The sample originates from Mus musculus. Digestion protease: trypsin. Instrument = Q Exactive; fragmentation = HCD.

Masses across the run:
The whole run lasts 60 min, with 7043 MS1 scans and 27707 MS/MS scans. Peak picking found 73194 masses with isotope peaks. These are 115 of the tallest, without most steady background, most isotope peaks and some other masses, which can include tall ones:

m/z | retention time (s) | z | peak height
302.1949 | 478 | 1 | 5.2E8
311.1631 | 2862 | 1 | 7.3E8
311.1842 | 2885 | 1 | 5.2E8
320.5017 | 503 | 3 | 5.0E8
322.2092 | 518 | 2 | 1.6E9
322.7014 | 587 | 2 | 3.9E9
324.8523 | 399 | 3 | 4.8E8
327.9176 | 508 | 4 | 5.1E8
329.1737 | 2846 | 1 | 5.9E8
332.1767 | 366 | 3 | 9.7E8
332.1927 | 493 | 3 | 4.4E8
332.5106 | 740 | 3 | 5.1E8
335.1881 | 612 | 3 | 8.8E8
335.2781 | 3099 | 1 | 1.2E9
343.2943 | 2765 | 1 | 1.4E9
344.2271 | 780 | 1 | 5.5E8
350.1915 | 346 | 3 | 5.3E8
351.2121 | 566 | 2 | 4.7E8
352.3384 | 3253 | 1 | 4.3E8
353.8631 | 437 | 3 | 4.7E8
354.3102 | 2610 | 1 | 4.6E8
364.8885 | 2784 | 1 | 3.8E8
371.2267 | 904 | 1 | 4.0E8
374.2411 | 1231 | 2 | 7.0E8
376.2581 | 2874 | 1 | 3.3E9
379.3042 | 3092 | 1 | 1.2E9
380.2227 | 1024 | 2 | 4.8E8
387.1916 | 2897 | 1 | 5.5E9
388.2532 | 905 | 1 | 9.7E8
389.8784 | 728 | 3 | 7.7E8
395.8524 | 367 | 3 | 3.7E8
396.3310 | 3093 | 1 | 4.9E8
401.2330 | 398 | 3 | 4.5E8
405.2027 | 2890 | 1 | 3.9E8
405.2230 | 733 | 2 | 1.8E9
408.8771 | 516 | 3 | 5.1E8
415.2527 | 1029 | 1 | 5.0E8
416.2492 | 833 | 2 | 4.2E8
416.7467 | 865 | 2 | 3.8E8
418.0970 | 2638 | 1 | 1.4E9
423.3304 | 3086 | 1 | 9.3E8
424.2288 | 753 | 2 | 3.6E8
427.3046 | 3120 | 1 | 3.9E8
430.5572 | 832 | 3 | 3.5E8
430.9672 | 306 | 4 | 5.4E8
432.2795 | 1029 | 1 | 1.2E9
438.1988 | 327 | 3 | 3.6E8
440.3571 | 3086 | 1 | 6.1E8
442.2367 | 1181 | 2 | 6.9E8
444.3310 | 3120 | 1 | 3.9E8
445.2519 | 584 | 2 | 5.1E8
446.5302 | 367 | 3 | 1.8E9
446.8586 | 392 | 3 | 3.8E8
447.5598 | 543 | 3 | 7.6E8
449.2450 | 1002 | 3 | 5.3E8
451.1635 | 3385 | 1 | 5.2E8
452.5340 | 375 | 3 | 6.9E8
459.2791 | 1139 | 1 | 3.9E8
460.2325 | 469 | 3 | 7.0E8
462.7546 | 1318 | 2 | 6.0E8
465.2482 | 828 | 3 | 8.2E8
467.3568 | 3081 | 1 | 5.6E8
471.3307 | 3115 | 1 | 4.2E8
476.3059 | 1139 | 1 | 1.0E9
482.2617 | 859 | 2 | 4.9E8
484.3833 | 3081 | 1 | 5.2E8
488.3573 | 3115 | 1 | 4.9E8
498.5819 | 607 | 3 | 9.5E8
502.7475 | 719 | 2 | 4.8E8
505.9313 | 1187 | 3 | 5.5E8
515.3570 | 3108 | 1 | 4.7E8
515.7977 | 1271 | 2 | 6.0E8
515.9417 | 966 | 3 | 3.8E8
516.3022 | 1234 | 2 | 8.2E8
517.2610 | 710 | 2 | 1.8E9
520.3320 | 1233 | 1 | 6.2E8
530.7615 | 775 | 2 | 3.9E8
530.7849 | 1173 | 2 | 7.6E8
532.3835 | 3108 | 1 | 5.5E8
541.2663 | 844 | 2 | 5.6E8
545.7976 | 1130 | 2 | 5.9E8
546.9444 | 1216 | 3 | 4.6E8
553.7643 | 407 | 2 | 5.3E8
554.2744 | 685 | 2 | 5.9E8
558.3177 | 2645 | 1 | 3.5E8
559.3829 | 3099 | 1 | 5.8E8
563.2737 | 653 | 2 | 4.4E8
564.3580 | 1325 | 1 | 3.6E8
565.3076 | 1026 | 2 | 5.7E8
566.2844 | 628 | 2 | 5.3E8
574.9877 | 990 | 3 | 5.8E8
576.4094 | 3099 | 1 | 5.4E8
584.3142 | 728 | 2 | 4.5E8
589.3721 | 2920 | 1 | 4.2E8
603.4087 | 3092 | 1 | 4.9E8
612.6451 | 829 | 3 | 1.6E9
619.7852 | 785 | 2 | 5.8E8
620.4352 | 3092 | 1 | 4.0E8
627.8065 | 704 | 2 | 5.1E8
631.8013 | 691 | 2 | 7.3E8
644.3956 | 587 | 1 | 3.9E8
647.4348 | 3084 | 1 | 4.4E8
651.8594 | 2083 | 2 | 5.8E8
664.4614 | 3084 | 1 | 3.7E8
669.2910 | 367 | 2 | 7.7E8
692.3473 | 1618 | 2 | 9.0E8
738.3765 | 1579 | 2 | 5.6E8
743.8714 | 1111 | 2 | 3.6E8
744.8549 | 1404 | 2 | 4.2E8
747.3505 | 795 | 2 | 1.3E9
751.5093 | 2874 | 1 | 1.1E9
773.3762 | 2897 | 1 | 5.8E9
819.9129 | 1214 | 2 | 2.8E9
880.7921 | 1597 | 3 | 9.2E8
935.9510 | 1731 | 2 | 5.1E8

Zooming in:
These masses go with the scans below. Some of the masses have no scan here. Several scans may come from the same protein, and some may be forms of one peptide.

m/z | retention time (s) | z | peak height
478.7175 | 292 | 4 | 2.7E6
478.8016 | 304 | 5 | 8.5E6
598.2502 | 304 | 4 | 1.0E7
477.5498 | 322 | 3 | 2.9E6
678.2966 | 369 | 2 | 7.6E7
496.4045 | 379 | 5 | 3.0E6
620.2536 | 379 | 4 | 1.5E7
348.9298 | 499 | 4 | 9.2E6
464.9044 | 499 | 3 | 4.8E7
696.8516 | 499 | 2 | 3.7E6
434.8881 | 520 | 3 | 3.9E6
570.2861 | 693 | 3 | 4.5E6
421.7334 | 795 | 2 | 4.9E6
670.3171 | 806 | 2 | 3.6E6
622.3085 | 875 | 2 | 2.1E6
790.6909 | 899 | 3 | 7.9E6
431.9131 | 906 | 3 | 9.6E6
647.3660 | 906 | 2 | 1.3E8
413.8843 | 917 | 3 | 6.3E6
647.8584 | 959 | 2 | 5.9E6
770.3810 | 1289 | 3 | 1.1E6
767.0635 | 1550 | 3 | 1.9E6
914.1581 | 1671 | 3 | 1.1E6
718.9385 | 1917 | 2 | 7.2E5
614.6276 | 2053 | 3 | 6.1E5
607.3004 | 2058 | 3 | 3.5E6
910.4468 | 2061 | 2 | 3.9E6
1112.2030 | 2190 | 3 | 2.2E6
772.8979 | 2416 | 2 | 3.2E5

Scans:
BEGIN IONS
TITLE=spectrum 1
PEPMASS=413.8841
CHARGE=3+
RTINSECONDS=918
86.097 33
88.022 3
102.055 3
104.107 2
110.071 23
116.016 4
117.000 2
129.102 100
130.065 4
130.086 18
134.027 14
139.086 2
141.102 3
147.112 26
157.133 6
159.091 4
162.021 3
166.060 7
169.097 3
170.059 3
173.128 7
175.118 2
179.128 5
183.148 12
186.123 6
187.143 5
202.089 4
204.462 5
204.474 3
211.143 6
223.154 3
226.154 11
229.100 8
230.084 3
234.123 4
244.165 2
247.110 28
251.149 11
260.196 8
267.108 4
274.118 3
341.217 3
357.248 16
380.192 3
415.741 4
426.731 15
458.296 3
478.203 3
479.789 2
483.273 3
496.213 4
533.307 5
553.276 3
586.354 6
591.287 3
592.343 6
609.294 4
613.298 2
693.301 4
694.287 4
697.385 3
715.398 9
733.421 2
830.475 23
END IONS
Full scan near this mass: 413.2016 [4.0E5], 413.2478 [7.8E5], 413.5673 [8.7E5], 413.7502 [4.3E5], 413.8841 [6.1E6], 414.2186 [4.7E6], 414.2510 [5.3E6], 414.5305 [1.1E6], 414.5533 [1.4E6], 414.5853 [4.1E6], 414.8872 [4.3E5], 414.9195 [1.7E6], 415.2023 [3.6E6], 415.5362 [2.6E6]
Candidate sequences: {"KLRFFC(+57.02)DPR as its M+1 isotope": 0.25}
Protein: Acylglycerol kinase, mitochondrial (Agk, Q9ESW4), if the peptide is right
Interpreted peaks: 86.097 = Imm-L/I, 175.118 = y1, 274.118 = y4^2, 426.731 = b6^2, 694.287 = y5

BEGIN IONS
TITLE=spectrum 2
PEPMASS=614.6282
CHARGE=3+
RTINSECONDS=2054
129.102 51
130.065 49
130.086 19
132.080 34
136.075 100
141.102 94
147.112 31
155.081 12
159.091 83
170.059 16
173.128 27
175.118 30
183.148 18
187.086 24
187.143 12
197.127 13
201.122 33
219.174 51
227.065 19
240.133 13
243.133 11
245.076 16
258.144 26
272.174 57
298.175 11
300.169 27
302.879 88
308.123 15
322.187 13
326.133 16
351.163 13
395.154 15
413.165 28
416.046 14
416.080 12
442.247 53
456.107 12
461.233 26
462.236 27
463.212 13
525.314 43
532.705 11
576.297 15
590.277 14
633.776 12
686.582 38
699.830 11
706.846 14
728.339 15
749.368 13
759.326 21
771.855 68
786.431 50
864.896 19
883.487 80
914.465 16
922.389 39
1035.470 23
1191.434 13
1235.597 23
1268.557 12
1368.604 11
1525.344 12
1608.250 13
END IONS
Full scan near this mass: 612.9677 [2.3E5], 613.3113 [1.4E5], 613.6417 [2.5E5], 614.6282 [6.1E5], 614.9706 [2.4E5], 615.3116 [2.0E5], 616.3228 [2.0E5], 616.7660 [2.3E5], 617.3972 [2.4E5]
Candidate sequences: {"LWSGYSLLYFEGQEK + a sodium ion in place of a proton (+21.982 Da) (site open)": 0.90}
Protein: Collagen alpha-2(IV) chain (Col4a2, P08122)
Interpreted peaks: 129.102 = y1-H2O, 130.086 = y1-NH3, 136.075 = Imm-Y, 147.112 = y1, 159.091 = Imm-W, 258.144 = y2-H2O, 272.174 = a2, 300.169 = b2, 308.123 = internal SGY, 395.154 = internal SGYS, 461.233 = y4, 699.830 = y11^2, 728.339 = y12^2, 759.326 = y6, 771.855 = y13^2, 864.896 = y14^2, 922.389 = y7, 1035.470 = y8, 1235.597 = y10

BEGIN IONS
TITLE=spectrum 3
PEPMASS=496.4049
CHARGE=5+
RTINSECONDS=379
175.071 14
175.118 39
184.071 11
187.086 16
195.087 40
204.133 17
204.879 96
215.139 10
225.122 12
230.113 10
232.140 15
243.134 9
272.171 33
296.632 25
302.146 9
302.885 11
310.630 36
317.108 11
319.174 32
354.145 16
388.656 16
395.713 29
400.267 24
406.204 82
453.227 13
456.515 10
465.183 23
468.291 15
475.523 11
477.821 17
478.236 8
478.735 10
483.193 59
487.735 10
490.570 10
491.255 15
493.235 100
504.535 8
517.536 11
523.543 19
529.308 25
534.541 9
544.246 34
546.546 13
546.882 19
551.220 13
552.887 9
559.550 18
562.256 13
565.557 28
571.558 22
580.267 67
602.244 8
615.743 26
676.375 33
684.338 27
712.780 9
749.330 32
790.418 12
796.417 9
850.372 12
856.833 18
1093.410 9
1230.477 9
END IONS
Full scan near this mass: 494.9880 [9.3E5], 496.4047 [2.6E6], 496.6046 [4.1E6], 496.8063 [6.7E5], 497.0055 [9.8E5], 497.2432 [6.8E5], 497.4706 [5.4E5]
Candidate sequences: {"HGSGSGHSSSYGQ(+0.98)HGSGSGWSSSSGR": 0.98}
Protein: Hornerin (HRNR, Q86YZ3, Homo sapiens), a common contaminant
Interpreted peaks: 175.071 = internal SS, 175.118 = y1, 195.087 = b2, 232.140 = y2, 302.146 = y3-NH3, 310.630 = b7^2, 319.174 = y3, 354.145 = b8^2, 388.656 = b9-H2O^2, 406.204 = y4, 456.515 = b14^3, 465.183 = b6-H2O, 475.523 = b15^3, 483.193 = b6, 493.235 = y5, 504.535 = b16^3, 523.543 = b17^3, 551.220 = b12^2, 562.256 = y6-H2O, 571.558 = b19^3, 580.267 = y6, 602.244 = b7-H2O, 615.743 = b13^2, 712.780 = b15^2, 856.833 = b19^2, 1230.477 = b13

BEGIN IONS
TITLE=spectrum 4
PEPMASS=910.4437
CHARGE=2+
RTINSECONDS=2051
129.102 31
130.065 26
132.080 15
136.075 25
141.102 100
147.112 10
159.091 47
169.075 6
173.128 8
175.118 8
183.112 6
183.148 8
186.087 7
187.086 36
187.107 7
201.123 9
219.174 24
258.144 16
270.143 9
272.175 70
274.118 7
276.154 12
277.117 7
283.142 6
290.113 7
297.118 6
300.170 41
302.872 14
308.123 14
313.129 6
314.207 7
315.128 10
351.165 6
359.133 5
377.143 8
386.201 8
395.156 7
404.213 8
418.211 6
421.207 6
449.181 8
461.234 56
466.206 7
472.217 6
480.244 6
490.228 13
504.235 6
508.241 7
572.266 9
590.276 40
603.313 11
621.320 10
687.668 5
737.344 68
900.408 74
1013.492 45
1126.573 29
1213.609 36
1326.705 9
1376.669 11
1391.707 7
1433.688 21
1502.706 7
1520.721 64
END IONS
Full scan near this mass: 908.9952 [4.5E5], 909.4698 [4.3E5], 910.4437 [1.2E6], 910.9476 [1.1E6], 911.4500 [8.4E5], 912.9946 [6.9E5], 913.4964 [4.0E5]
Against scan 2, the neutral mass is about 21.99 Da lighter. Shared peaks include that scan's b2, y1 and y4. Shifted by that mass: that scan's y6 to 737.344, y7 to 900.408, y8 to 1013.492, y10 to 1213.609.
Candidate sequences: {"LWSGYSLLYFEGQEK": 0.99}
Protein: Collagen alpha-2(IV) chain (Col4a2, P08122)
Interpreted peaks: 129.102 = y1-H2O, 136.075 = Imm-Y, 147.112 = y1, 159.091 = Imm-W, 173.128 = internal SL-CO, 183.112 = internal SL-H2O, 186.087 = internal GQ, 201.123 = internal SL, 258.144 = y2-H2O, 272.175 = a2, 274.118 = internal WS, 276.154 = y2, 277.117 = internal FE, 290.113 = internal SGY-H2O, 297.118 = internal EGQ-H2O, 300.170 = b2, 308.123 = internal SGY, 314.207 = internal SLL, 315.128 = internal EGQ, 386.201 = y3-H2O, 395.156 = internal SGYS, 404.213 = y3, 421.207 = internal GYSL, 461.234 = y4, 572.266 = y5-H2O, 590.276 = y5, 737.344 = y6, 900.408 = y7, 1013.492 = y8, 1126.573 = y9, 1213.609 = y10, 1376.669 = y11, 1433.688 = y12, 1502.706 = y13-H2O, 1520.721 = y13

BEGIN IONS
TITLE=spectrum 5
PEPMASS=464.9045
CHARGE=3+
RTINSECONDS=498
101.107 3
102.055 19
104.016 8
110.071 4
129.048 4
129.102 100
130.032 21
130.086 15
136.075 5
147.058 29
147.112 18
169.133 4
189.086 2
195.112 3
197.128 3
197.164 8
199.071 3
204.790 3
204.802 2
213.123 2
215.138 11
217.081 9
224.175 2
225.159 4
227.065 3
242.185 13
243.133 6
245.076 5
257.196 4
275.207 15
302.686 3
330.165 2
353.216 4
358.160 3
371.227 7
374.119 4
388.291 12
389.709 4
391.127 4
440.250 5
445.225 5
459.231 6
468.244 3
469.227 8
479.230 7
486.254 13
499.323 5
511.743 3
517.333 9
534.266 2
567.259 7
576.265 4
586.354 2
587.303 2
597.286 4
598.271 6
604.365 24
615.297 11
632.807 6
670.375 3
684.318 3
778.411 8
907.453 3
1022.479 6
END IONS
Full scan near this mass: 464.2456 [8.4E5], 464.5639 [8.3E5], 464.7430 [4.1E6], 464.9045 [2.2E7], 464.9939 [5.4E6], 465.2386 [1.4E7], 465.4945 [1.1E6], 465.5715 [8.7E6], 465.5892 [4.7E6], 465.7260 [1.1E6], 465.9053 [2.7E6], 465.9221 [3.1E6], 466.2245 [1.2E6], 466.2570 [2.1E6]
Candidate sequences: {"KLEDEC(+57.02)TELKK": 0.99}
Protein: Myosin-7B (Myh7b, A2AQP0)
Interpreted peaks: 101.107 = a1, 102.055 = Imm-E, 129.102 = y1-H2O, 130.086 = y1-NH3, 147.112 = y1, 224.175 = b2-H2O, 225.159 = b2-NH3, 242.185 = b2, 257.196 = y2-H2O, 275.207 = y2, 353.216 = b3-H2O, 358.160 = internal LED, 371.227 = b3, 374.119 = internal EDE, 388.291 = y3, 389.709 = y6^2, 391.127 = internal EC(+57.02)T, 445.225 = y7-H2O^2, 459.231 = precursor-NH3^3, 468.244 = b4-H2O, 469.227 = b4-NH3, 486.254 = b4, 499.323 = y4-H2O, 511.743 = y8^2, 517.333 = y4, 567.259 = y9-H2O^2, 576.265 = y9^2, 587.303 = a5, 597.286 = b5-H2O, 598.271 = b5-NH3, 615.297 = b5, 632.807 = y10^2, 778.411 = y6, 907.453 = y7, 1022.479 = y8

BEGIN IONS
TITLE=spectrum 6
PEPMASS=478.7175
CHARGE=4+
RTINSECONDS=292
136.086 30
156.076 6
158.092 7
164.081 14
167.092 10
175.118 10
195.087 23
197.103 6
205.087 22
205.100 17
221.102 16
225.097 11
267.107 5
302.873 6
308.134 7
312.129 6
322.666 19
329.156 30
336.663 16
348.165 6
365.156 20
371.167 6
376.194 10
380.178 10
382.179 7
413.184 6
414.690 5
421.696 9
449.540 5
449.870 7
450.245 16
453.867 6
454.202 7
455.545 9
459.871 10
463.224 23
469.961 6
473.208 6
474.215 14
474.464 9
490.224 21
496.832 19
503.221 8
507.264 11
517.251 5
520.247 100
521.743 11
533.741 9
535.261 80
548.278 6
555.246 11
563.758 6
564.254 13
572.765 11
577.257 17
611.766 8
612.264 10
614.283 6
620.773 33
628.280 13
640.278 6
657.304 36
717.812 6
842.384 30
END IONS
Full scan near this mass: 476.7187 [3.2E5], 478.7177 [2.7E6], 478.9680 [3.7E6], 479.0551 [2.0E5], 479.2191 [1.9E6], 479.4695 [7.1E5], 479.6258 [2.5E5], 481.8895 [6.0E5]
Candidate sequences: {"(+26.02)-HGSGLGHSSSHGQHGSGSGR": 0.85}
Protein: Hornerin (HRNR, Q86YZ3, Homo sapiens), a common contaminant
Interpreted peaks: 136.086 = a1, 158.092 = y1-NH3, 164.081 = b1, 167.092 = internal GH-CO, 175.118 = y1, 195.087 = internal GH, 197.103 = internal HS-CO, 221.102 = b2, 225.097 = internal HS, 308.134 = b3, 312.129 = internal HSS, 329.156 = y7^2, 336.663 = b7^2, 365.156 = b4, 376.194 = y4, 380.178 = b8^2, 413.184 = y9-NH3^2, 414.690 = b9-H2O^2, 421.696 = y9^2, 459.871 = y14^3, 463.224 = y5, 474.215 = precursor-H2O^4, 474.464 = precursor-NH3^4, 490.224 = y10^2, 503.221 = y6-NH3, 507.264 = a6, 517.251 = b6-H2O, 520.247 = y6, 533.741 = y11^2, 535.261 = b6, 555.246 = b12-H2O^2, 564.254 = b12^2, 577.257 = y12^2, 611.766 = y13-H2O^2, 612.264 = y13-NH3^2, 620.773 = y13^2, 628.280 = b13^2, 640.278 = y7-NH3, 657.304 = y7, 717.812 = y15^2, 842.384 = y9

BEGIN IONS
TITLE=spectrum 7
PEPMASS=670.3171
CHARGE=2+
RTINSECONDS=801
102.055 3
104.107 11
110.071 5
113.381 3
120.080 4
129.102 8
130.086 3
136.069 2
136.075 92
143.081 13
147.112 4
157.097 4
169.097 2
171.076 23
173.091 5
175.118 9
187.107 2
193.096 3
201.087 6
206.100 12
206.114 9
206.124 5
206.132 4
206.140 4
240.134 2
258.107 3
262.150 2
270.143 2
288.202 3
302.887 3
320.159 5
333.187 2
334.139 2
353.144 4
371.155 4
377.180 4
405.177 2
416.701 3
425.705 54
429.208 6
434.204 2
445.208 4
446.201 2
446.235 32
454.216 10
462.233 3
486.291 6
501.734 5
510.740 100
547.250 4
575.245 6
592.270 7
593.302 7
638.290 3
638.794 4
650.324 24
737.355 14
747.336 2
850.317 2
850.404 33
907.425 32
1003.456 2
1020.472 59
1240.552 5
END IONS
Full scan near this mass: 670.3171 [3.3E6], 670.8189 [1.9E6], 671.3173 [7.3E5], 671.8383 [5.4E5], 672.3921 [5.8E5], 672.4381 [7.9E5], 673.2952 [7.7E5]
Candidate sequences: {"VGYP(+15.99)GP(+15.99)SGFP(+15.99)GTR": 0.75}
Protein: Collagen alpha-2(IV) chain (Col4a2, P08122), if the peptide is right
Interpreted peaks: 120.080 = Imm-F, 129.102 = a2, 136.075 = Imm-Y, 143.081 = internal P(+15.99)G-CO, 157.097 = b2, 171.076 = internal P(+15.99)G, 173.091 = internal P(+15.99)S-CO, 175.118 = y1, 201.087 = internal P(+15.99)S, 258.107 = internal GP(+15.99)S, 320.159 = b3, 333.187 = y3, 334.139 = internal GYP(+15.99), 371.155 = internal P(+15.99)GP(+15.99)S, 405.177 = internal P(+15.99)SGF, 416.701 = y8-H2O^2, 425.705 = y8^2, 429.208 = y4-NH3, 445.208 = y9-H2O^2, 446.235 = y4, 454.216 = y9^2, 501.734 = y10-H2O^2, 510.740 = y10^2, 575.245 = internal P(+15.99)GP(+15.99)SGF, 592.270 = y11^2, 593.302 = y5, 650.324 = y6, 737.355 = y7, 747.336 = b8, 850.404 = y8, 907.425 = y9, 1020.472 = y10, 1240.552 = y12

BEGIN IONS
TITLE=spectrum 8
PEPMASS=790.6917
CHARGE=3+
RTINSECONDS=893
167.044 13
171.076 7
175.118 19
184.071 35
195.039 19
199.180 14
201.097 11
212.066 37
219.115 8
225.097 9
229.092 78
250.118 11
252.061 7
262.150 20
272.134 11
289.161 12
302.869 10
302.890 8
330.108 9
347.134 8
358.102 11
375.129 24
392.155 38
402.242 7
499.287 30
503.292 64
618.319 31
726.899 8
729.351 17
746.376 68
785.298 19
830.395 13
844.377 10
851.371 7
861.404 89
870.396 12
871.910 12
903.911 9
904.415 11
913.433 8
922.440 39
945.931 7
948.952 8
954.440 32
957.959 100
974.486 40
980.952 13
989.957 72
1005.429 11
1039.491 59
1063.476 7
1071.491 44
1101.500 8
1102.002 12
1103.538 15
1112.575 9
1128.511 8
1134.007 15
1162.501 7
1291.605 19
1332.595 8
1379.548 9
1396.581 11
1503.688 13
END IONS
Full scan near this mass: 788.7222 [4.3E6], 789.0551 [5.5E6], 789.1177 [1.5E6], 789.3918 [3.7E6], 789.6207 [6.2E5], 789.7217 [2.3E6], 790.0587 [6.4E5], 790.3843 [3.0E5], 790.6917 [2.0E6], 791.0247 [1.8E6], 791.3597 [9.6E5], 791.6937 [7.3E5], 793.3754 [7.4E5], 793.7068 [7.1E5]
Candidate sequences: {"NNYATM(+15.99)RPDSTEIDQDTINR": 0.99}
Protein: Collagen alpha-2(VI) chain (Col6a2, Q02788)
Interpreted peaks: 175.118 = y1, 201.097 = a2, 212.066 = b2-NH3, 229.092 = b2, 272.134 = y2-NH3, 289.161 = y2, 375.129 = b3-NH3, 392.155 = b3, 402.242 = y3, 503.292 = y4, 618.319 = y5, 729.351 = y6-NH3, 746.376 = y6, 830.395 = y14^2, 844.377 = y7-NH3, 861.404 = y7, 871.910 = y15-CH4SO^2, 903.911 = y15^2, 904.415 = y15^2 iso1, 922.440 = y16-CH4SO^2, 945.931 = y16-NH3^2, 954.440 = y16^2, 957.959 = y17-CH4SO^2, 974.486 = y8, 980.952 = y17-H2O^2, 989.957 = y17^2, 1039.491 = y18-CH4SO^2, 1071.491 = y18^2, 1103.538 = y9, 1128.511 = y19^2, 1291.605 = y11, 1379.548 = b12-NH3, 1396.581 = b12, 1503.688 = y13

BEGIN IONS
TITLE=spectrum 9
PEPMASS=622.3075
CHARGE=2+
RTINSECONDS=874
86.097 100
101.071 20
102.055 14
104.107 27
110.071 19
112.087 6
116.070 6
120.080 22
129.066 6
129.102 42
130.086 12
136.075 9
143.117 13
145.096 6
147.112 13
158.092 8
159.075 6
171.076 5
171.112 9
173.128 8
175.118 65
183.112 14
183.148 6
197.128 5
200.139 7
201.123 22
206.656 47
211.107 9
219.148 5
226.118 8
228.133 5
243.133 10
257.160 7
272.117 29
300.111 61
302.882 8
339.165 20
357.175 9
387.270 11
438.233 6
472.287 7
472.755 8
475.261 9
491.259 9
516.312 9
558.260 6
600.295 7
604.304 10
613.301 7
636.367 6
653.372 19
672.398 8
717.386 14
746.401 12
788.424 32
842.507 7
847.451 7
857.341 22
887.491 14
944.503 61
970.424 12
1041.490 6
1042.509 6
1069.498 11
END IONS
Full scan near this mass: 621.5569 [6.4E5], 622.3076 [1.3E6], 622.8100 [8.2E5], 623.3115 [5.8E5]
Candidate sequences: unidentified

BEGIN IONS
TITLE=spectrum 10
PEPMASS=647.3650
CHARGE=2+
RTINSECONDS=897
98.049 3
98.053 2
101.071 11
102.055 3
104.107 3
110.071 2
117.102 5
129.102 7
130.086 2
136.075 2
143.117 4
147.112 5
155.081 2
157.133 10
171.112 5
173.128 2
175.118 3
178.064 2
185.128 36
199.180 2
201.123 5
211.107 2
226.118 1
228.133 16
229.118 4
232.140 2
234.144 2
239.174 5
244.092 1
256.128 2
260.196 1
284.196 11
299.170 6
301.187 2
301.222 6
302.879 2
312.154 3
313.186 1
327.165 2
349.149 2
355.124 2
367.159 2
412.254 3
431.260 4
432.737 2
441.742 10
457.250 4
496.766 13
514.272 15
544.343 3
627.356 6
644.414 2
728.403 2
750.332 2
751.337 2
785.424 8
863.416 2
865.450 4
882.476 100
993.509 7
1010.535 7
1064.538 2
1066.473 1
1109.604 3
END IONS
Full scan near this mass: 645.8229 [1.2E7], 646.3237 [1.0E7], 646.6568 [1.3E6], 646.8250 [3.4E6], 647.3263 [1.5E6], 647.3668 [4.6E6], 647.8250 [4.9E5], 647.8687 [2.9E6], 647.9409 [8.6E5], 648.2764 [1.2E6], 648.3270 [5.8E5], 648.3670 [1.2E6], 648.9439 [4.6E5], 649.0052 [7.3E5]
Candidate sequences: {"IAVQPGTLGPQGR": 0.99}
Protein: Collagen alpha-2(IV) chain (Col4a2, P08122)
Interpreted peaks: 101.071 = Imm-Q, 143.117 = internal AV-CO, 155.081 = internal PG, 157.133 = a2, 171.112 = internal AV, 175.118 = y1, 185.128 = b2, 226.118 = internal QP, 228.133 = internal VQ, 232.140 = y2, 256.128 = internal PGT, 284.196 = b3, 299.170 = internal AVQ, 412.254 = b4, 432.737 = y9-H2O^2, 441.742 = y9^2, 457.250 = y4, 496.766 = y10-H2O^2, 514.272 = y5, 627.356 = y6, 728.403 = y7, 785.424 = y8, 865.450 = y9-NH3, 882.476 = y9, 993.509 = y10-NH3, 1010.535 = y10, 1109.604 = y11

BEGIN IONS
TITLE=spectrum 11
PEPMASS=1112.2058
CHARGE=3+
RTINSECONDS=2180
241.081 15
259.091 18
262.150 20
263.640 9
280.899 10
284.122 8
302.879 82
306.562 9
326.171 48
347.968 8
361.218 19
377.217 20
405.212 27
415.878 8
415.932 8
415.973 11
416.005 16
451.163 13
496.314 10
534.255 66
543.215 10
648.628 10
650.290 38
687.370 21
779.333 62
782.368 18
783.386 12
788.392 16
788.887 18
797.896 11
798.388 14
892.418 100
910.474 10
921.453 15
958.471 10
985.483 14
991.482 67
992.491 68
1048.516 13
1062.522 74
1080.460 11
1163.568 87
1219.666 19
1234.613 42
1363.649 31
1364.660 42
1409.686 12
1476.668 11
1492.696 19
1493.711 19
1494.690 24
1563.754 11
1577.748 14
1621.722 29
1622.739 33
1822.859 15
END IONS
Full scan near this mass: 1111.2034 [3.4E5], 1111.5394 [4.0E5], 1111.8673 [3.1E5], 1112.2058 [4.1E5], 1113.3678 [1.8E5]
Candidate sequences: no confident match

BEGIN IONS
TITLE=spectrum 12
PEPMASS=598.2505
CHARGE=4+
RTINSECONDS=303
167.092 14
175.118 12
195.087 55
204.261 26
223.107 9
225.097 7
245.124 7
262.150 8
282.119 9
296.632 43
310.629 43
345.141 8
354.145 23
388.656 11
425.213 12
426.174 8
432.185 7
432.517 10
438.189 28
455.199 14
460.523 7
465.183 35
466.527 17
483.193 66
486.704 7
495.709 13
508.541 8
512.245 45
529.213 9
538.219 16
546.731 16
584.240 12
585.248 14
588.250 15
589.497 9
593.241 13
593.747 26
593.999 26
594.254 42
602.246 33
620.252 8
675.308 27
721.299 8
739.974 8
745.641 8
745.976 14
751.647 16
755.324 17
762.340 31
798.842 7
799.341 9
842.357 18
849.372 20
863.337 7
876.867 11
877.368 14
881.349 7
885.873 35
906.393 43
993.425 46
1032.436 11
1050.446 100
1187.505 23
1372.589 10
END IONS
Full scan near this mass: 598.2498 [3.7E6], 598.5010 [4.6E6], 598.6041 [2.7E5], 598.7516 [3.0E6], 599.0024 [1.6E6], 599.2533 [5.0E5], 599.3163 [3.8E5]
Candidate sequences: {"HGSGSGHSSSHGQHGSGSSYSYSR": 0.99}
Protein: Hornerin (HRNR, Q86YZ3, Homo sapiens), a common contaminant
Interpreted peaks: 167.092 = a2, 175.118 = y1, 195.087 = b2, 225.097 = internal HS, 245.124 = y2-NH3, 262.150 = y2, 282.119 = b3, 310.629 = b7^2, 345.141 = b8-H2O^2, 354.145 = b8^2, 388.656 = b9-H2O^2, 425.213 = y3, 426.174 = b5, 455.199 = a6, 465.183 = b6-H2O, 466.527 = b15^3, 483.193 = b6, 512.245 = y4, 529.213 = b12-H2O^2, 538.219 = b12^2, 585.248 = y11-H2O^2, 593.241 = b13-H2O^2, 593.747 = precursor-H2O^4, 593.999 = precursor-NH3^4, 594.254 = y11^2, 602.246 = b13^2, 620.252 = b7, 675.308 = y5, 751.647 = y23^3, 755.324 = y14^2, 762.340 = y6, 798.842 = y15^2, 799.341 = y15^2 iso1, 842.357 = y16^2, 849.372 = y7, 863.337 = b10-H2O, 876.867 = y17-H2O^2, 877.368 = y17-NH3^2, 881.349 = b10, 885.873 = y17^2, 906.393 = y8, 993.425 = y9, 1032.436 = y10-H2O, 1050.446 = y10, 1187.505 = y11, 1372.589 = y13

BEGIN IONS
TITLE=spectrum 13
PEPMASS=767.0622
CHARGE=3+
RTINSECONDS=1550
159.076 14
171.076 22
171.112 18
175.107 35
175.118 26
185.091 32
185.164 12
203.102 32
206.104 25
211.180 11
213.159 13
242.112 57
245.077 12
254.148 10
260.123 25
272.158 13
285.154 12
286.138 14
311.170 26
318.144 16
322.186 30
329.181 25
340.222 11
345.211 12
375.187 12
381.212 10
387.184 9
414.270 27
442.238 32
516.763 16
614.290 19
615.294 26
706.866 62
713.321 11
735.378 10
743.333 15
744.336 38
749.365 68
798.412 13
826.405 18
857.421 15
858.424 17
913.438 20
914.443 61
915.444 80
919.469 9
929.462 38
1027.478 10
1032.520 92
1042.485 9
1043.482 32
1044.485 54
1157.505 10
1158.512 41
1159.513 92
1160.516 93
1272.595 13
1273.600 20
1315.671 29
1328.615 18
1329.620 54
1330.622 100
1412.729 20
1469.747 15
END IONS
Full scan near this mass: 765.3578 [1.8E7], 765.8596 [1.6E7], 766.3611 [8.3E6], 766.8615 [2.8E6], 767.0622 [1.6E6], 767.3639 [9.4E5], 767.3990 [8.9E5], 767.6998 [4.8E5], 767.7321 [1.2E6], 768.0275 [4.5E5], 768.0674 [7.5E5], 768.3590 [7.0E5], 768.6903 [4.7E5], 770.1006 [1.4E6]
Candidate sequences: {"GITGLP(+15.99)GFAGPP(+15.99)GLP(+15.99)GLP(+15.99)GHP(+15.99)GPR": 0.35}
Protein: Collagen alpha-3(IV) chain (Col4a3, Q9QZS0), if the peptide is right
Interpreted peaks: 171.112 = b2, 175.118 = y1, 254.148 = b3-H2O, 272.158 = b3, 311.170 = b4-H2O, 318.144 = internal P(+15.99)GF, 329.181 = b4, 375.187 = y7^2, 381.212 = internal PP(+15.99)GL, 442.238 = y4, 516.763 = y10^2, 706.866 = y14^2, 735.378 = y15^2, 749.365 = y7, 919.469 = y9, 1032.520 = y10, 1315.671 = y13, 1412.729 = y14, 1469.747 = y15

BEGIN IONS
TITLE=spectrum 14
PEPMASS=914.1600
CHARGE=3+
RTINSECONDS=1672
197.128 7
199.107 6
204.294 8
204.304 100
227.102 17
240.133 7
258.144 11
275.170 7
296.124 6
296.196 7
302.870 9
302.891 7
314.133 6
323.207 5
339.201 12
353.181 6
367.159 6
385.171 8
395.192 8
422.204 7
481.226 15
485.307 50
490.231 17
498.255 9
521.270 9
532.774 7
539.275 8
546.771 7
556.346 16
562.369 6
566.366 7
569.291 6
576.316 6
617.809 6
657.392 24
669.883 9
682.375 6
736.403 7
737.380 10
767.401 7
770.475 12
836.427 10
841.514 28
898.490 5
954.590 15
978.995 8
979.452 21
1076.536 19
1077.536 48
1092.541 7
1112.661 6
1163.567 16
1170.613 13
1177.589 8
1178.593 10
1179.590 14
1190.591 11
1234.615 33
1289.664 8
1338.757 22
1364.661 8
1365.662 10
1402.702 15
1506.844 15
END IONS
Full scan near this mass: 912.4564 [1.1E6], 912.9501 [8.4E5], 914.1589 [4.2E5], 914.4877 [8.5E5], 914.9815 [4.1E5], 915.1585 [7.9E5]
Candidate sequences: {"KGPTAFTEM(+15.99)LAAPAPESALAITAPIQK": 0.99}
Protein: Nascent polypeptide-associated complex subunit alpha, muscle-specific form (Naca, P70670)
Interpreted peaks: 199.107 = internal PT, 227.102 = internal PE, 240.133 = internal AAP, 258.144 = y2-NH3, 275.170 = y2, 296.124 = internal PES-H2O, 314.133 = internal PES, 339.201 = internal PIQ, 385.171 = internal APES, 395.192 = internal PAPE, 481.226 = b9-H2O^2, 485.307 = y4, 490.231 = b9^2, 498.255 = internal PESAL, 546.771 = b10^2, 556.346 = y5, 569.291 = internal PESALA, 617.809 = b12^2, 657.392 = y6, 669.883 = y13^2, 770.475 = y7, 841.514 = y8, 954.590 = y9, 979.452 = b9, 1092.541 = b10, 1112.661 = y11, 1163.567 = b11, 1170.613 = y23-NH3^2, 1234.615 = b12, 1338.757 = y13, 1402.702 = b14, 1506.844 = y15

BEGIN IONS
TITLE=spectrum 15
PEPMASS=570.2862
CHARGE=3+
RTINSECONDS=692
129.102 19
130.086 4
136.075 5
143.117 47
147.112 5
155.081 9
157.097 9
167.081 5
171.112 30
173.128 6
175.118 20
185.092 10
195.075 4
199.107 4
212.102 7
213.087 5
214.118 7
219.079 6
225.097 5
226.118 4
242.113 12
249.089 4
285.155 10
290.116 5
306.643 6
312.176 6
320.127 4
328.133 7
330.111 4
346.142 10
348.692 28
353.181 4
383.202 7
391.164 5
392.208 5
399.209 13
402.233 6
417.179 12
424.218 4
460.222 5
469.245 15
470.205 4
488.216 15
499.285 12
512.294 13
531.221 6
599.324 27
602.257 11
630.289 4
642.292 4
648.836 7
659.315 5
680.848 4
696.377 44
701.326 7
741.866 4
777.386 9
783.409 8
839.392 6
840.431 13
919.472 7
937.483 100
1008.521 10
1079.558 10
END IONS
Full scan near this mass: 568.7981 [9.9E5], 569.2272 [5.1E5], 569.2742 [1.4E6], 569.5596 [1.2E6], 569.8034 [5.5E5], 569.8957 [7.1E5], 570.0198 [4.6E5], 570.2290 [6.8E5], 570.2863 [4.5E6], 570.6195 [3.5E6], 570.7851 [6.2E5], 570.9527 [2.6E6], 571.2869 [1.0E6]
Candidate sequences: {"AVNPTM(+15.99)AAPGSPSLSHR": 0.99}
Protein: Tensin-1 (Tns1, E9Q0S6)
Interpreted peaks: 143.117 = a2, 155.081 = internal PG, 157.097 = internal SP-CO, 167.081 = internal SP-H2O, 171.112 = b2, 175.118 = y1, 185.092 = internal SP, 199.107 = internal PT, 212.102 = internal NP, 214.118 = internal VN, 219.079 = internal M(+15.99)A, 225.097 = internal SH, 226.118 = internal APG, 242.113 = internal PGS, 249.089 = internal TM(+15.99), 285.155 = b3, 290.116 = internal M(+15.99)AA, 312.176 = y2, 320.127 = internal TM(+15.99)A, 328.133 = internal PTM(+15.99)-H2O, 346.142 = internal PTM(+15.99), 348.692 = y6^2, 383.202 = y7-H2O^2, 391.164 = internal TM(+15.99)AA, 392.208 = y7^2, 399.209 = y3, 417.179 = internal PTM(+15.99)A, 469.245 = y9^2, 488.216 = internal PTM(+15.99)AA, 512.294 = y4, 599.324 = y5, 630.289 = b6, 696.377 = y6, 701.326 = b7, 783.409 = y7, 840.431 = y8, 919.472 = y9-H2O, 937.483 = y9, 1008.521 = y10, 1079.558 = y11

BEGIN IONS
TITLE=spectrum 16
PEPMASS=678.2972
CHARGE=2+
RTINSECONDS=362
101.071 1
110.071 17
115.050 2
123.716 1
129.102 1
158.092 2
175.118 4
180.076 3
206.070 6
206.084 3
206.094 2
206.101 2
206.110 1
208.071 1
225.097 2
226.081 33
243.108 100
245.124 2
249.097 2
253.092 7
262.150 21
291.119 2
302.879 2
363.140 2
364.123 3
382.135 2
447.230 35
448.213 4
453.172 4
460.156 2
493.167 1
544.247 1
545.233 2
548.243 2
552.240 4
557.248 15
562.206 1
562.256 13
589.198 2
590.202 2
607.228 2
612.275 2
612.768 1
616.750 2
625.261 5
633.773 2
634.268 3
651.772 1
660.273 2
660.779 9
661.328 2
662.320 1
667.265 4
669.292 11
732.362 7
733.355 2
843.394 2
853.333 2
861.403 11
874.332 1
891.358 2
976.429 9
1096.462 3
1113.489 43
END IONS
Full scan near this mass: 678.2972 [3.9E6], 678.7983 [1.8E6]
Candidate sequences: none found

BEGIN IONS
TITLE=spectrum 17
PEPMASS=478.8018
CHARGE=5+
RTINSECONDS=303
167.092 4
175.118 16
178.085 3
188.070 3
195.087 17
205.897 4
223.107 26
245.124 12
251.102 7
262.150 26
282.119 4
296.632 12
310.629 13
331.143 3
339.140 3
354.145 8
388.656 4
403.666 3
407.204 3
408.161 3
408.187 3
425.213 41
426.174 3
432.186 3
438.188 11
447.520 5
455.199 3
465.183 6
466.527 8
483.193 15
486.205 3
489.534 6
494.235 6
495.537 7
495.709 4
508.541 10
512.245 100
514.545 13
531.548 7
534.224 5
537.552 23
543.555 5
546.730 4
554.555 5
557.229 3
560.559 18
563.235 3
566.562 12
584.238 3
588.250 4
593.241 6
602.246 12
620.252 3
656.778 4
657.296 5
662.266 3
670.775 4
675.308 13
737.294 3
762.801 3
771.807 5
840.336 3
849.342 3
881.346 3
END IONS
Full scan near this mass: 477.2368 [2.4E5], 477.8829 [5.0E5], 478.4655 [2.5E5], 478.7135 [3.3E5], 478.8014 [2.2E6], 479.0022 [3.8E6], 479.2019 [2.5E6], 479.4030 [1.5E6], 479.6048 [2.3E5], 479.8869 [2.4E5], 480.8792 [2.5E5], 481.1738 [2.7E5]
The same neutral mass as scan 12, in a different charge state and at about the same time. The peaks in common include that scan's b10, b13^2, b15^3, y1, y2, y3, y4 and y5.
Candidate sequences: {"HGSGSGHSSSHGQHGSGSSYSYSR": 0.99}
Protein: Hornerin (HRNR, Q86YZ3, Homo sapiens), a common contaminant
Interpreted peaks: 167.092 = a2, 175.118 = y1, 195.087 = b2, 223.107 = internal SY-CO, 245.124 = y2-NH3, 251.102 = internal SY, 262.150 = y2, 282.119 = b3, 310.629 = b7^2, 339.140 = b4, 354.145 = b8^2, 388.656 = b9-H2O^2, 407.204 = y3-H2O, 408.161 = b5-H2O, 408.187 = y3-NH3, 425.213 = y3, 426.174 = b5, 447.520 = b14^3, 455.199 = a6, 465.183 = b6-H2O, 466.527 = b15^3, 483.193 = b6, 494.235 = y4-H2O, 495.537 = b16^3, 512.245 = y4, 514.545 = b17^3, 543.555 = b18^3, 593.241 = b13-H2O^2, 602.246 = b13^2, 620.252 = b7, 657.296 = y5-H2O, 662.266 = b14-NH3^2, 670.775 = b14^2, 675.308 = y5, 762.801 = b17-NH3^2, 849.342 = b19-H2O^2, 881.346 = b10

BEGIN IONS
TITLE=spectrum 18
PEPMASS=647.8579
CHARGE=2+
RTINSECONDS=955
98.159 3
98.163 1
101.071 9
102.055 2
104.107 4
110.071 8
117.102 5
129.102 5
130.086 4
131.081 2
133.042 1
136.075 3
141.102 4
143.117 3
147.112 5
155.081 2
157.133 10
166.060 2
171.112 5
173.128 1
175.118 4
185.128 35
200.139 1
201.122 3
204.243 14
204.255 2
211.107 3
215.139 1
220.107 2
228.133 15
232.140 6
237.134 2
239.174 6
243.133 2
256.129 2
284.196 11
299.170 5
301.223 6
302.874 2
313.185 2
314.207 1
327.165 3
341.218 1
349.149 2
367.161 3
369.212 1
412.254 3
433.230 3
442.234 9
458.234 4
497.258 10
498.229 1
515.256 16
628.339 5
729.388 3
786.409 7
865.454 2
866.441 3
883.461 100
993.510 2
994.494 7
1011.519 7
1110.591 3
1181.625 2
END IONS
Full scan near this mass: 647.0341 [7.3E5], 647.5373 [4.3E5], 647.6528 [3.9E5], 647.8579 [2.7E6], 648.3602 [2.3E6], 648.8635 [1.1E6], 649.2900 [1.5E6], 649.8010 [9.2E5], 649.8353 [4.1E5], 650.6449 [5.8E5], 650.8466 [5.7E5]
Against scan 10, the neutral mass is about 0.99 Da heavier. The peaks in common include that scan's b2, b3, b4, y1 and y2. Moved by the same mass: that scan's y4 to 458.234, y5 to 515.256, y6 to 628.339, y7 to 729.388, y8 to 786.409.
Candidate sequences: {"IAVQPGTLGPQ(+0.98)GR": 0.98}
Protein: Collagen alpha-2(IV) chain (Col4a2, P08122)
Interpreted peaks: 101.071 = Imm-Q, 143.117 = internal AV-CO, 155.081 = internal PG, 157.133 = a2, 171.112 = internal AV, 175.118 = y1, 185.128 = b2, 200.139 = internal VQ-CO, 215.139 = internal TL, 228.133 = internal VQ, 232.140 = y2, 256.129 = internal PGT, 284.196 = b3, 299.170 = internal AVQ, 369.212 = internal PGTL, 412.254 = b4, 433.230 = y9-H2O^2, 442.234 = y9^2, 458.234 = y4, 497.258 = y10-H2O^2, 498.229 = y5-NH3, 515.256 = y5, 628.339 = y6, 729.388 = y7, 786.409 = y8, 865.454 = y9-H2O, 866.441 = y9-NH3, 883.461 = y9, 993.510 = y10-H2O, 994.494 = y10-NH3, 1011.519 = y10, 1110.591 = y11, 1181.625 = y12

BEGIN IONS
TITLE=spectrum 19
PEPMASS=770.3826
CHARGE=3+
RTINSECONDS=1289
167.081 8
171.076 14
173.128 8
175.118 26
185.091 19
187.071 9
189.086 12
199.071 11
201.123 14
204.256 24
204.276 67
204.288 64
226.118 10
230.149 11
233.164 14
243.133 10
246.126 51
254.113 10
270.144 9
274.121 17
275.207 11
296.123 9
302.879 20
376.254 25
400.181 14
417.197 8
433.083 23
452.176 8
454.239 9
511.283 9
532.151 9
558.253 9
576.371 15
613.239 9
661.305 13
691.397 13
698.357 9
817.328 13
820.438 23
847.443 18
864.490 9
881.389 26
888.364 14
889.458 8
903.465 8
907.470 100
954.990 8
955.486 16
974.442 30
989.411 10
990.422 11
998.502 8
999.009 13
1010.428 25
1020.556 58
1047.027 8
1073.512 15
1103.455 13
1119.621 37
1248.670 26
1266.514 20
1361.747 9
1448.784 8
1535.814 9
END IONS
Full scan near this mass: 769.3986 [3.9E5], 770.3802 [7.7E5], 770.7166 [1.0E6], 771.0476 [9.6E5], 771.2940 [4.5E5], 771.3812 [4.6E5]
Candidate sequences: {"ESPSSQSASSLEVLSEDTVTKK": 0.99}
Protein: Nascent polypeptide-associated complex subunit alpha, muscle-specific form (Naca, P70670)
Interpreted peaks: 189.086 = a2, 199.071 = b2-H2O, 275.207 = y2, 296.123 = b3-H2O, 376.254 = y3, 400.181 = internal PSSQ, 417.197 = internal SSLE, 454.239 = y8^2, 558.253 = internal PSSQSA, 576.371 = y5, 691.397 = y6, 698.357 = y20^3, 820.438 = y7, 847.443 = y16^2, 889.458 = y8-H2O, 907.470 = y8, 954.990 = y18^2, 955.486 = y18^2 iso1, 998.502 = y19^2, 999.009 = y19^2 iso1, 1020.556 = y9, 1047.027 = y20^2, 1073.512 = b21-NH3^2, 1119.621 = y10, 1248.670 = y11, 1361.747 = y12, 1448.784 = y13, 1535.814 = y14
Probably mixed in: C(+57.02)IYNTAGFYC(+57.02)DR, 2+, precursor 770.32. Ions: 175.118 = y1, 274.121 = b2, 613.239 = y4, 817.328 = y6, 888.364 = y7, 989.411 = y8, 1103.455 = y9, 1266.514 = y10

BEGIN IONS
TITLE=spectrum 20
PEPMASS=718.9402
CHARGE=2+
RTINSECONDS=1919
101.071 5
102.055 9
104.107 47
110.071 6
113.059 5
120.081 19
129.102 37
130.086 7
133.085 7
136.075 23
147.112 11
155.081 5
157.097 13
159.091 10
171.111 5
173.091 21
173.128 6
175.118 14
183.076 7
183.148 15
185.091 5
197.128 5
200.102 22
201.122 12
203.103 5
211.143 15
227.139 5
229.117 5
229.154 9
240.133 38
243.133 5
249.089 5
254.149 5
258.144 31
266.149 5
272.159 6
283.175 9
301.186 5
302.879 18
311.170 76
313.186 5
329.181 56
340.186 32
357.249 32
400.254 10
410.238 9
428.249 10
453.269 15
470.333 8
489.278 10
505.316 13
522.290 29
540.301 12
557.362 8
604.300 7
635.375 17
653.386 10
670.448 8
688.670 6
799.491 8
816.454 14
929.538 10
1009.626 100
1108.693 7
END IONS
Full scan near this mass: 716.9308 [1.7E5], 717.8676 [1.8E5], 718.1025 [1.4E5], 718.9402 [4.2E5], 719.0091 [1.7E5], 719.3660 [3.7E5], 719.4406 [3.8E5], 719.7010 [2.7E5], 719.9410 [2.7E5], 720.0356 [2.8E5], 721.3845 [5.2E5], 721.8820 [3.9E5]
Candidate sequences: {"GVTAVPLEISLPLK": 0.99}
Protein: Nascent polypeptide-associated complex subunit alpha, muscle-specific form (Naca, P70670)
Interpreted peaks: 102.055 = Imm-E, 129.102 = a2, 130.086 = y1-NH3, 147.112 = y1, 155.081 = internal TA-H2O, 157.097 = b2, 171.111 = internal AV, 173.091 = internal TA, 173.128 = internal VT-CO, 183.148 = internal PL-CO, 197.128 = internal VP, 201.122 = internal VT, 211.143 = internal PL, 240.133 = b3-H2O, 243.133 = internal LE, 254.149 = internal VTA-H2O, 258.144 = b3, 272.159 = internal VTA, 301.186 = a4, 311.170 = b4-H2O, 329.181 = b4, 340.186 = internal PLE, 357.249 = y3, 400.254 = a5, 410.238 = b5-H2O, 428.249 = b5, 453.269 = internal PLEI, 470.333 = y4, 505.316 = y9^2, 540.301 = internal PLEIS, 557.362 = y5, 653.386 = internal PLEISL, 670.448 = y6, 799.491 = y7, 1009.626 = y9, 1108.693 = y10
Probably mixed in: AQIEVTSSYTM(+15.99)LVIDNVTR, 3+, precursor 719.37. Ions: 175.118 = y1, 200.102 = b2, 313.186 = b3, 489.278 = y4, 604.300 = y5, 816.454 = y7, 929.538 = y8

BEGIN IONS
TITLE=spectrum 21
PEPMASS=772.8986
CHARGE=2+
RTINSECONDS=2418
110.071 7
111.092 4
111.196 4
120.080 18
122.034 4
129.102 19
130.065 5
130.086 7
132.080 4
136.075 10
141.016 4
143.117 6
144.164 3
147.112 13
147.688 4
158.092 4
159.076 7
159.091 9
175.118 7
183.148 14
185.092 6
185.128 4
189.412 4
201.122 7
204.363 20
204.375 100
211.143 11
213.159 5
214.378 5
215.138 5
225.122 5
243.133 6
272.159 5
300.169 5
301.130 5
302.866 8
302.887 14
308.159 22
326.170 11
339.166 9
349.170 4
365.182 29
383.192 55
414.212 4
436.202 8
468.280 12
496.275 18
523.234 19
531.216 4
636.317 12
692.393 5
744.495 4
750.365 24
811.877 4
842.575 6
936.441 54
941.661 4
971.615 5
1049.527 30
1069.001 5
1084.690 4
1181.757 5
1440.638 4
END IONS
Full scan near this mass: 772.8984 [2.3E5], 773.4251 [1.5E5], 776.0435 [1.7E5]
Candidate sequences: {"(-17.03)-QITGLLWNLSSSDK": 0.99}
Protein: Plakophilin-2 (Pkp2, Q9CQ73)
Interpreted peaks: 129.102 = y1-H2O, 130.086 = y1-NH3, 147.112 = y1, 159.076 = internal TG, 159.091 = Imm-W, 201.122 = internal LS, 215.138 = internal IT, 225.122 = b2, 272.159 = internal ITG, 300.169 = internal LW, 301.130 = internal WN, 308.159 = b3-H2O, 326.170 = b3, 349.170 = y3, 365.182 = b4-H2O, 383.192 = b4, 414.212 = internal LWN, 436.202 = y4, 468.280 = a5, 496.275 = b5, 523.234 = y5, 636.317 = y6, 750.365 = y7, 936.441 = y8, 1049.527 = y9

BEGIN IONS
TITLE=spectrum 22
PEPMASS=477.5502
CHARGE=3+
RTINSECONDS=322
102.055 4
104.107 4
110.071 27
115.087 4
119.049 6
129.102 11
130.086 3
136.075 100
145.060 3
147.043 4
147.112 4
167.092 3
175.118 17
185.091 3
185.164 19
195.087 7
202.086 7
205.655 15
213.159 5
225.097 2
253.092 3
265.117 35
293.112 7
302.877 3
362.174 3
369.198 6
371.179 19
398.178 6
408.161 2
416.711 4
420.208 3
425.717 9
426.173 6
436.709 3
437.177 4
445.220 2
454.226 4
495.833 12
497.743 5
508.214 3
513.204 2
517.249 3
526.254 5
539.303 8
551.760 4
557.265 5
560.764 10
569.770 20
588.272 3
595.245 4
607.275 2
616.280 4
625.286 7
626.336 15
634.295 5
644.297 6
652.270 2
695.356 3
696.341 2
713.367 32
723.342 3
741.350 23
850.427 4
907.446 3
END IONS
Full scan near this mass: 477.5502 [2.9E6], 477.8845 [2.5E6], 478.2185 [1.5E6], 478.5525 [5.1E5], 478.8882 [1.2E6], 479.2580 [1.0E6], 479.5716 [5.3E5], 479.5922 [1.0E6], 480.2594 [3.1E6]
Candidate sequences: {"YESGSGHSSGLGHR": 0.99}
Protein: Hornerin (HRNR, Q86YZ3, Homo sapiens), a common contaminant
Interpreted peaks: 102.055 = Imm-E, 110.071 = Imm-H, 136.075 = Imm-Y, 145.060 = internal SG, 167.092 = internal GH-CO, 175.118 = y1, 195.087 = internal GH, 225.097 = internal HS, 265.117 = a2, 293.112 = b2, 369.198 = y3, 416.711 = y8-H2O^2, 425.717 = y8^2, 445.220 = y9-H2O^2, 454.226 = y9^2, 497.743 = y10^2, 517.249 = y11-H2O^2, 526.254 = y11^2, 539.303 = y5, 560.764 = y12-H2O^2, 569.770 = y12^2, 625.286 = y13-H2O^2, 626.336 = y6, 634.295 = y13^2, 695.356 = y7-H2O, 696.341 = y7-NH3, 713.367 = y7, 850.427 = y8, 907.446 = y9

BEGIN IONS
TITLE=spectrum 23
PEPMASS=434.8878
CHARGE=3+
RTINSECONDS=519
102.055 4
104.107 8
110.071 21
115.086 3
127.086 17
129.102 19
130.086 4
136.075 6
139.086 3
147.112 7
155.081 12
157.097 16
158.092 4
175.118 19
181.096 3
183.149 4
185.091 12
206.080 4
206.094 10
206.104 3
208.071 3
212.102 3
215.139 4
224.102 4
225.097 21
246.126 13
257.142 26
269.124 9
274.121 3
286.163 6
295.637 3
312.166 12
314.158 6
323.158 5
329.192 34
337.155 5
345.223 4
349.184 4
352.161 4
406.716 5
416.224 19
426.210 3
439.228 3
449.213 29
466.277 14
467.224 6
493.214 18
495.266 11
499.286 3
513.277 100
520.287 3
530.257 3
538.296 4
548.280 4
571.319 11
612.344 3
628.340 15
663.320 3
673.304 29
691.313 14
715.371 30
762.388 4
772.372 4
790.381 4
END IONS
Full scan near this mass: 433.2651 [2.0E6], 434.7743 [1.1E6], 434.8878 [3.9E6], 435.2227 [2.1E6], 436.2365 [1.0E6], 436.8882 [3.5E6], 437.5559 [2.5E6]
Candidate sequences: {"SHPGGGPTVPSPGR": 0.99}
Protein: Tensin-1 (Tns1, E9Q0S6)
Interpreted peaks: 110.071 = Imm-H, 127.086 = internal PG-CO, 155.081 = internal PG, 157.097 = internal PS-CO, 158.092 = y1-NH3, 175.118 = y1, 185.091 = internal PS, 212.102 = internal PGG, 225.097 = b2, 257.142 = y5^2, 269.124 = internal PGGG, 295.637 = b7^2, 312.166 = y3-NH3, 329.192 = y3, 337.155 = b8-H2O^2, 416.224 = y4, 467.224 = internal PGGGPT, 493.214 = b6, 495.266 = y5-H2O, 513.277 = y5, 612.344 = y6, 663.320 = a8, 673.304 = b8-H2O, 691.313 = b8, 762.388 = a9, 772.372 = b9-H2O, 790.381 = b9

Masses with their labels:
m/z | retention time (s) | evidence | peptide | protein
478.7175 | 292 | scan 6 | (+26.02)-HGSGLGHSSSHGQHGSGSGR | HRNR of Homo sapiens, a contaminant
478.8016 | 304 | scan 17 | HGSGSGHSSSHGQHGSGSSYSYSR | HRNR of Homo sapiens, a contaminant
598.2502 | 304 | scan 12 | HGSGSGHSSSHGQHGSGSSYSYSR | HRNR of Homo sapiens, a contaminant
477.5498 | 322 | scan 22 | YESGSGHSSGLGHR | HRNR of Homo sapiens, a contaminant
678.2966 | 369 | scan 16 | unassigned | -
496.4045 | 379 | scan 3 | HGSGSGHSSSYGQ(+0.98)HGSGSGWSSSSGR | HRNR of Homo sapiens, a contaminant
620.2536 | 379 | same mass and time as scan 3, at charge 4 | HGSGSGHSSSYGQ(+0.98)HGSGSGWSSSSGR | HRNR of Homo sapiens, a contaminant
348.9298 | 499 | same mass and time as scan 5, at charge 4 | KLEDEC(+57.02)TELKK | Myh7b
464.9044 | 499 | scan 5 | KLEDEC(+57.02)TELKK | Myh7b
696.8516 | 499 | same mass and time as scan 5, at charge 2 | KLEDEC(+57.02)TELKK | Myh7b
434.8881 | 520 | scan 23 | SHPGGGPTVPSPGR | Tns1
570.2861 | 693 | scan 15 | AVNPTM(+15.99)AAPGSPSLSHR | Tns1
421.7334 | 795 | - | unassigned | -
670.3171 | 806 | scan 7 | VGYP(+15.99)GP(+15.99)SGFP(+15.99)GTR (uncertain) | Col4a2, if the peptide is right
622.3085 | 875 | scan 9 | unassigned | -
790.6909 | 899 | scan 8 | NNYATM(+15.99)RPDSTEIDQDTINR | Col6a2
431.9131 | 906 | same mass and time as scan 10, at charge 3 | IAVQPGTLGPQGR | Col4a2
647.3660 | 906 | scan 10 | IAVQPGTLGPQGR | Col4a2
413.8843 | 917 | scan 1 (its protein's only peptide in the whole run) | KLRFFC(+57.02)DPR as its M+1 isotope (only a guess) | Agk, if the peptide is right (rests on one peptide)
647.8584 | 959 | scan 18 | IAVQPGTLGPQ(+0.98)GR | Col4a2
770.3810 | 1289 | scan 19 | ESPSSQSASSLEVLSEDTVTKK | Naca
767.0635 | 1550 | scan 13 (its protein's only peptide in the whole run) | GITGLP(+15.99)GFAGPP(+15.99)GLP(+15.99)GLP(+15.99)GHP(+15.99)GPR (only a guess) | Col4a3, if the peptide is right (rests on one peptide)
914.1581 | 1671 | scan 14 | KGPTAFTEM(+15.99)LAAPAPESALAITAPIQK | Naca
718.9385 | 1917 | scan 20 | GVTAVPLEISLPLK | Naca
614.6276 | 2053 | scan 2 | LWSGYSLLYFEGQEK, carrying a sodium ion in place of a proton (+21.982 Da) at an undetermined site | Col4a2
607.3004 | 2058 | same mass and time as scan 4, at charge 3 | LWSGYSLLYFEGQEK | Col4a2
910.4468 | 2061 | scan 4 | LWSGYSLLYFEGQEK | Col4a2
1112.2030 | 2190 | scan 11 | unassigned | -
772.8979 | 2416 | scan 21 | (-17.03)-QITGLLWNLSSSDK | Pkp2

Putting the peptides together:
- Scans 2, 4, 10 and 18: 2 peptides of Collagen alpha-2(IV) chain (Col4a2, P08122). These scans cover residues 1392-1404 and 1506-1520 of its 1707 residues. Scan 7 may belong here too.
- Scans 3, 6, 12, 17 and 22: 4 peptides of Hornerin (HRNR, Q86YZ3, Homo sapiens), a common contaminant. These scans cover residues 312-335, 1040-1053, 1248-1267 and 1365-1390 of its 2850 residues.
- Scans 14, 19 and 20: 3 peptides of Nascent polypeptide-associated complex subunit alpha, muscle-specific form (Naca, P70670). These scans cover residues 518-539, 1046-1059 and 1780-1806 of its 2187 residues.
- Scans 15 and 23: 2 peptides of Tensin-1 (Tns1, E9Q0S6). These scans cover residues 636-649 and 1353-1369 of its 1888 residues.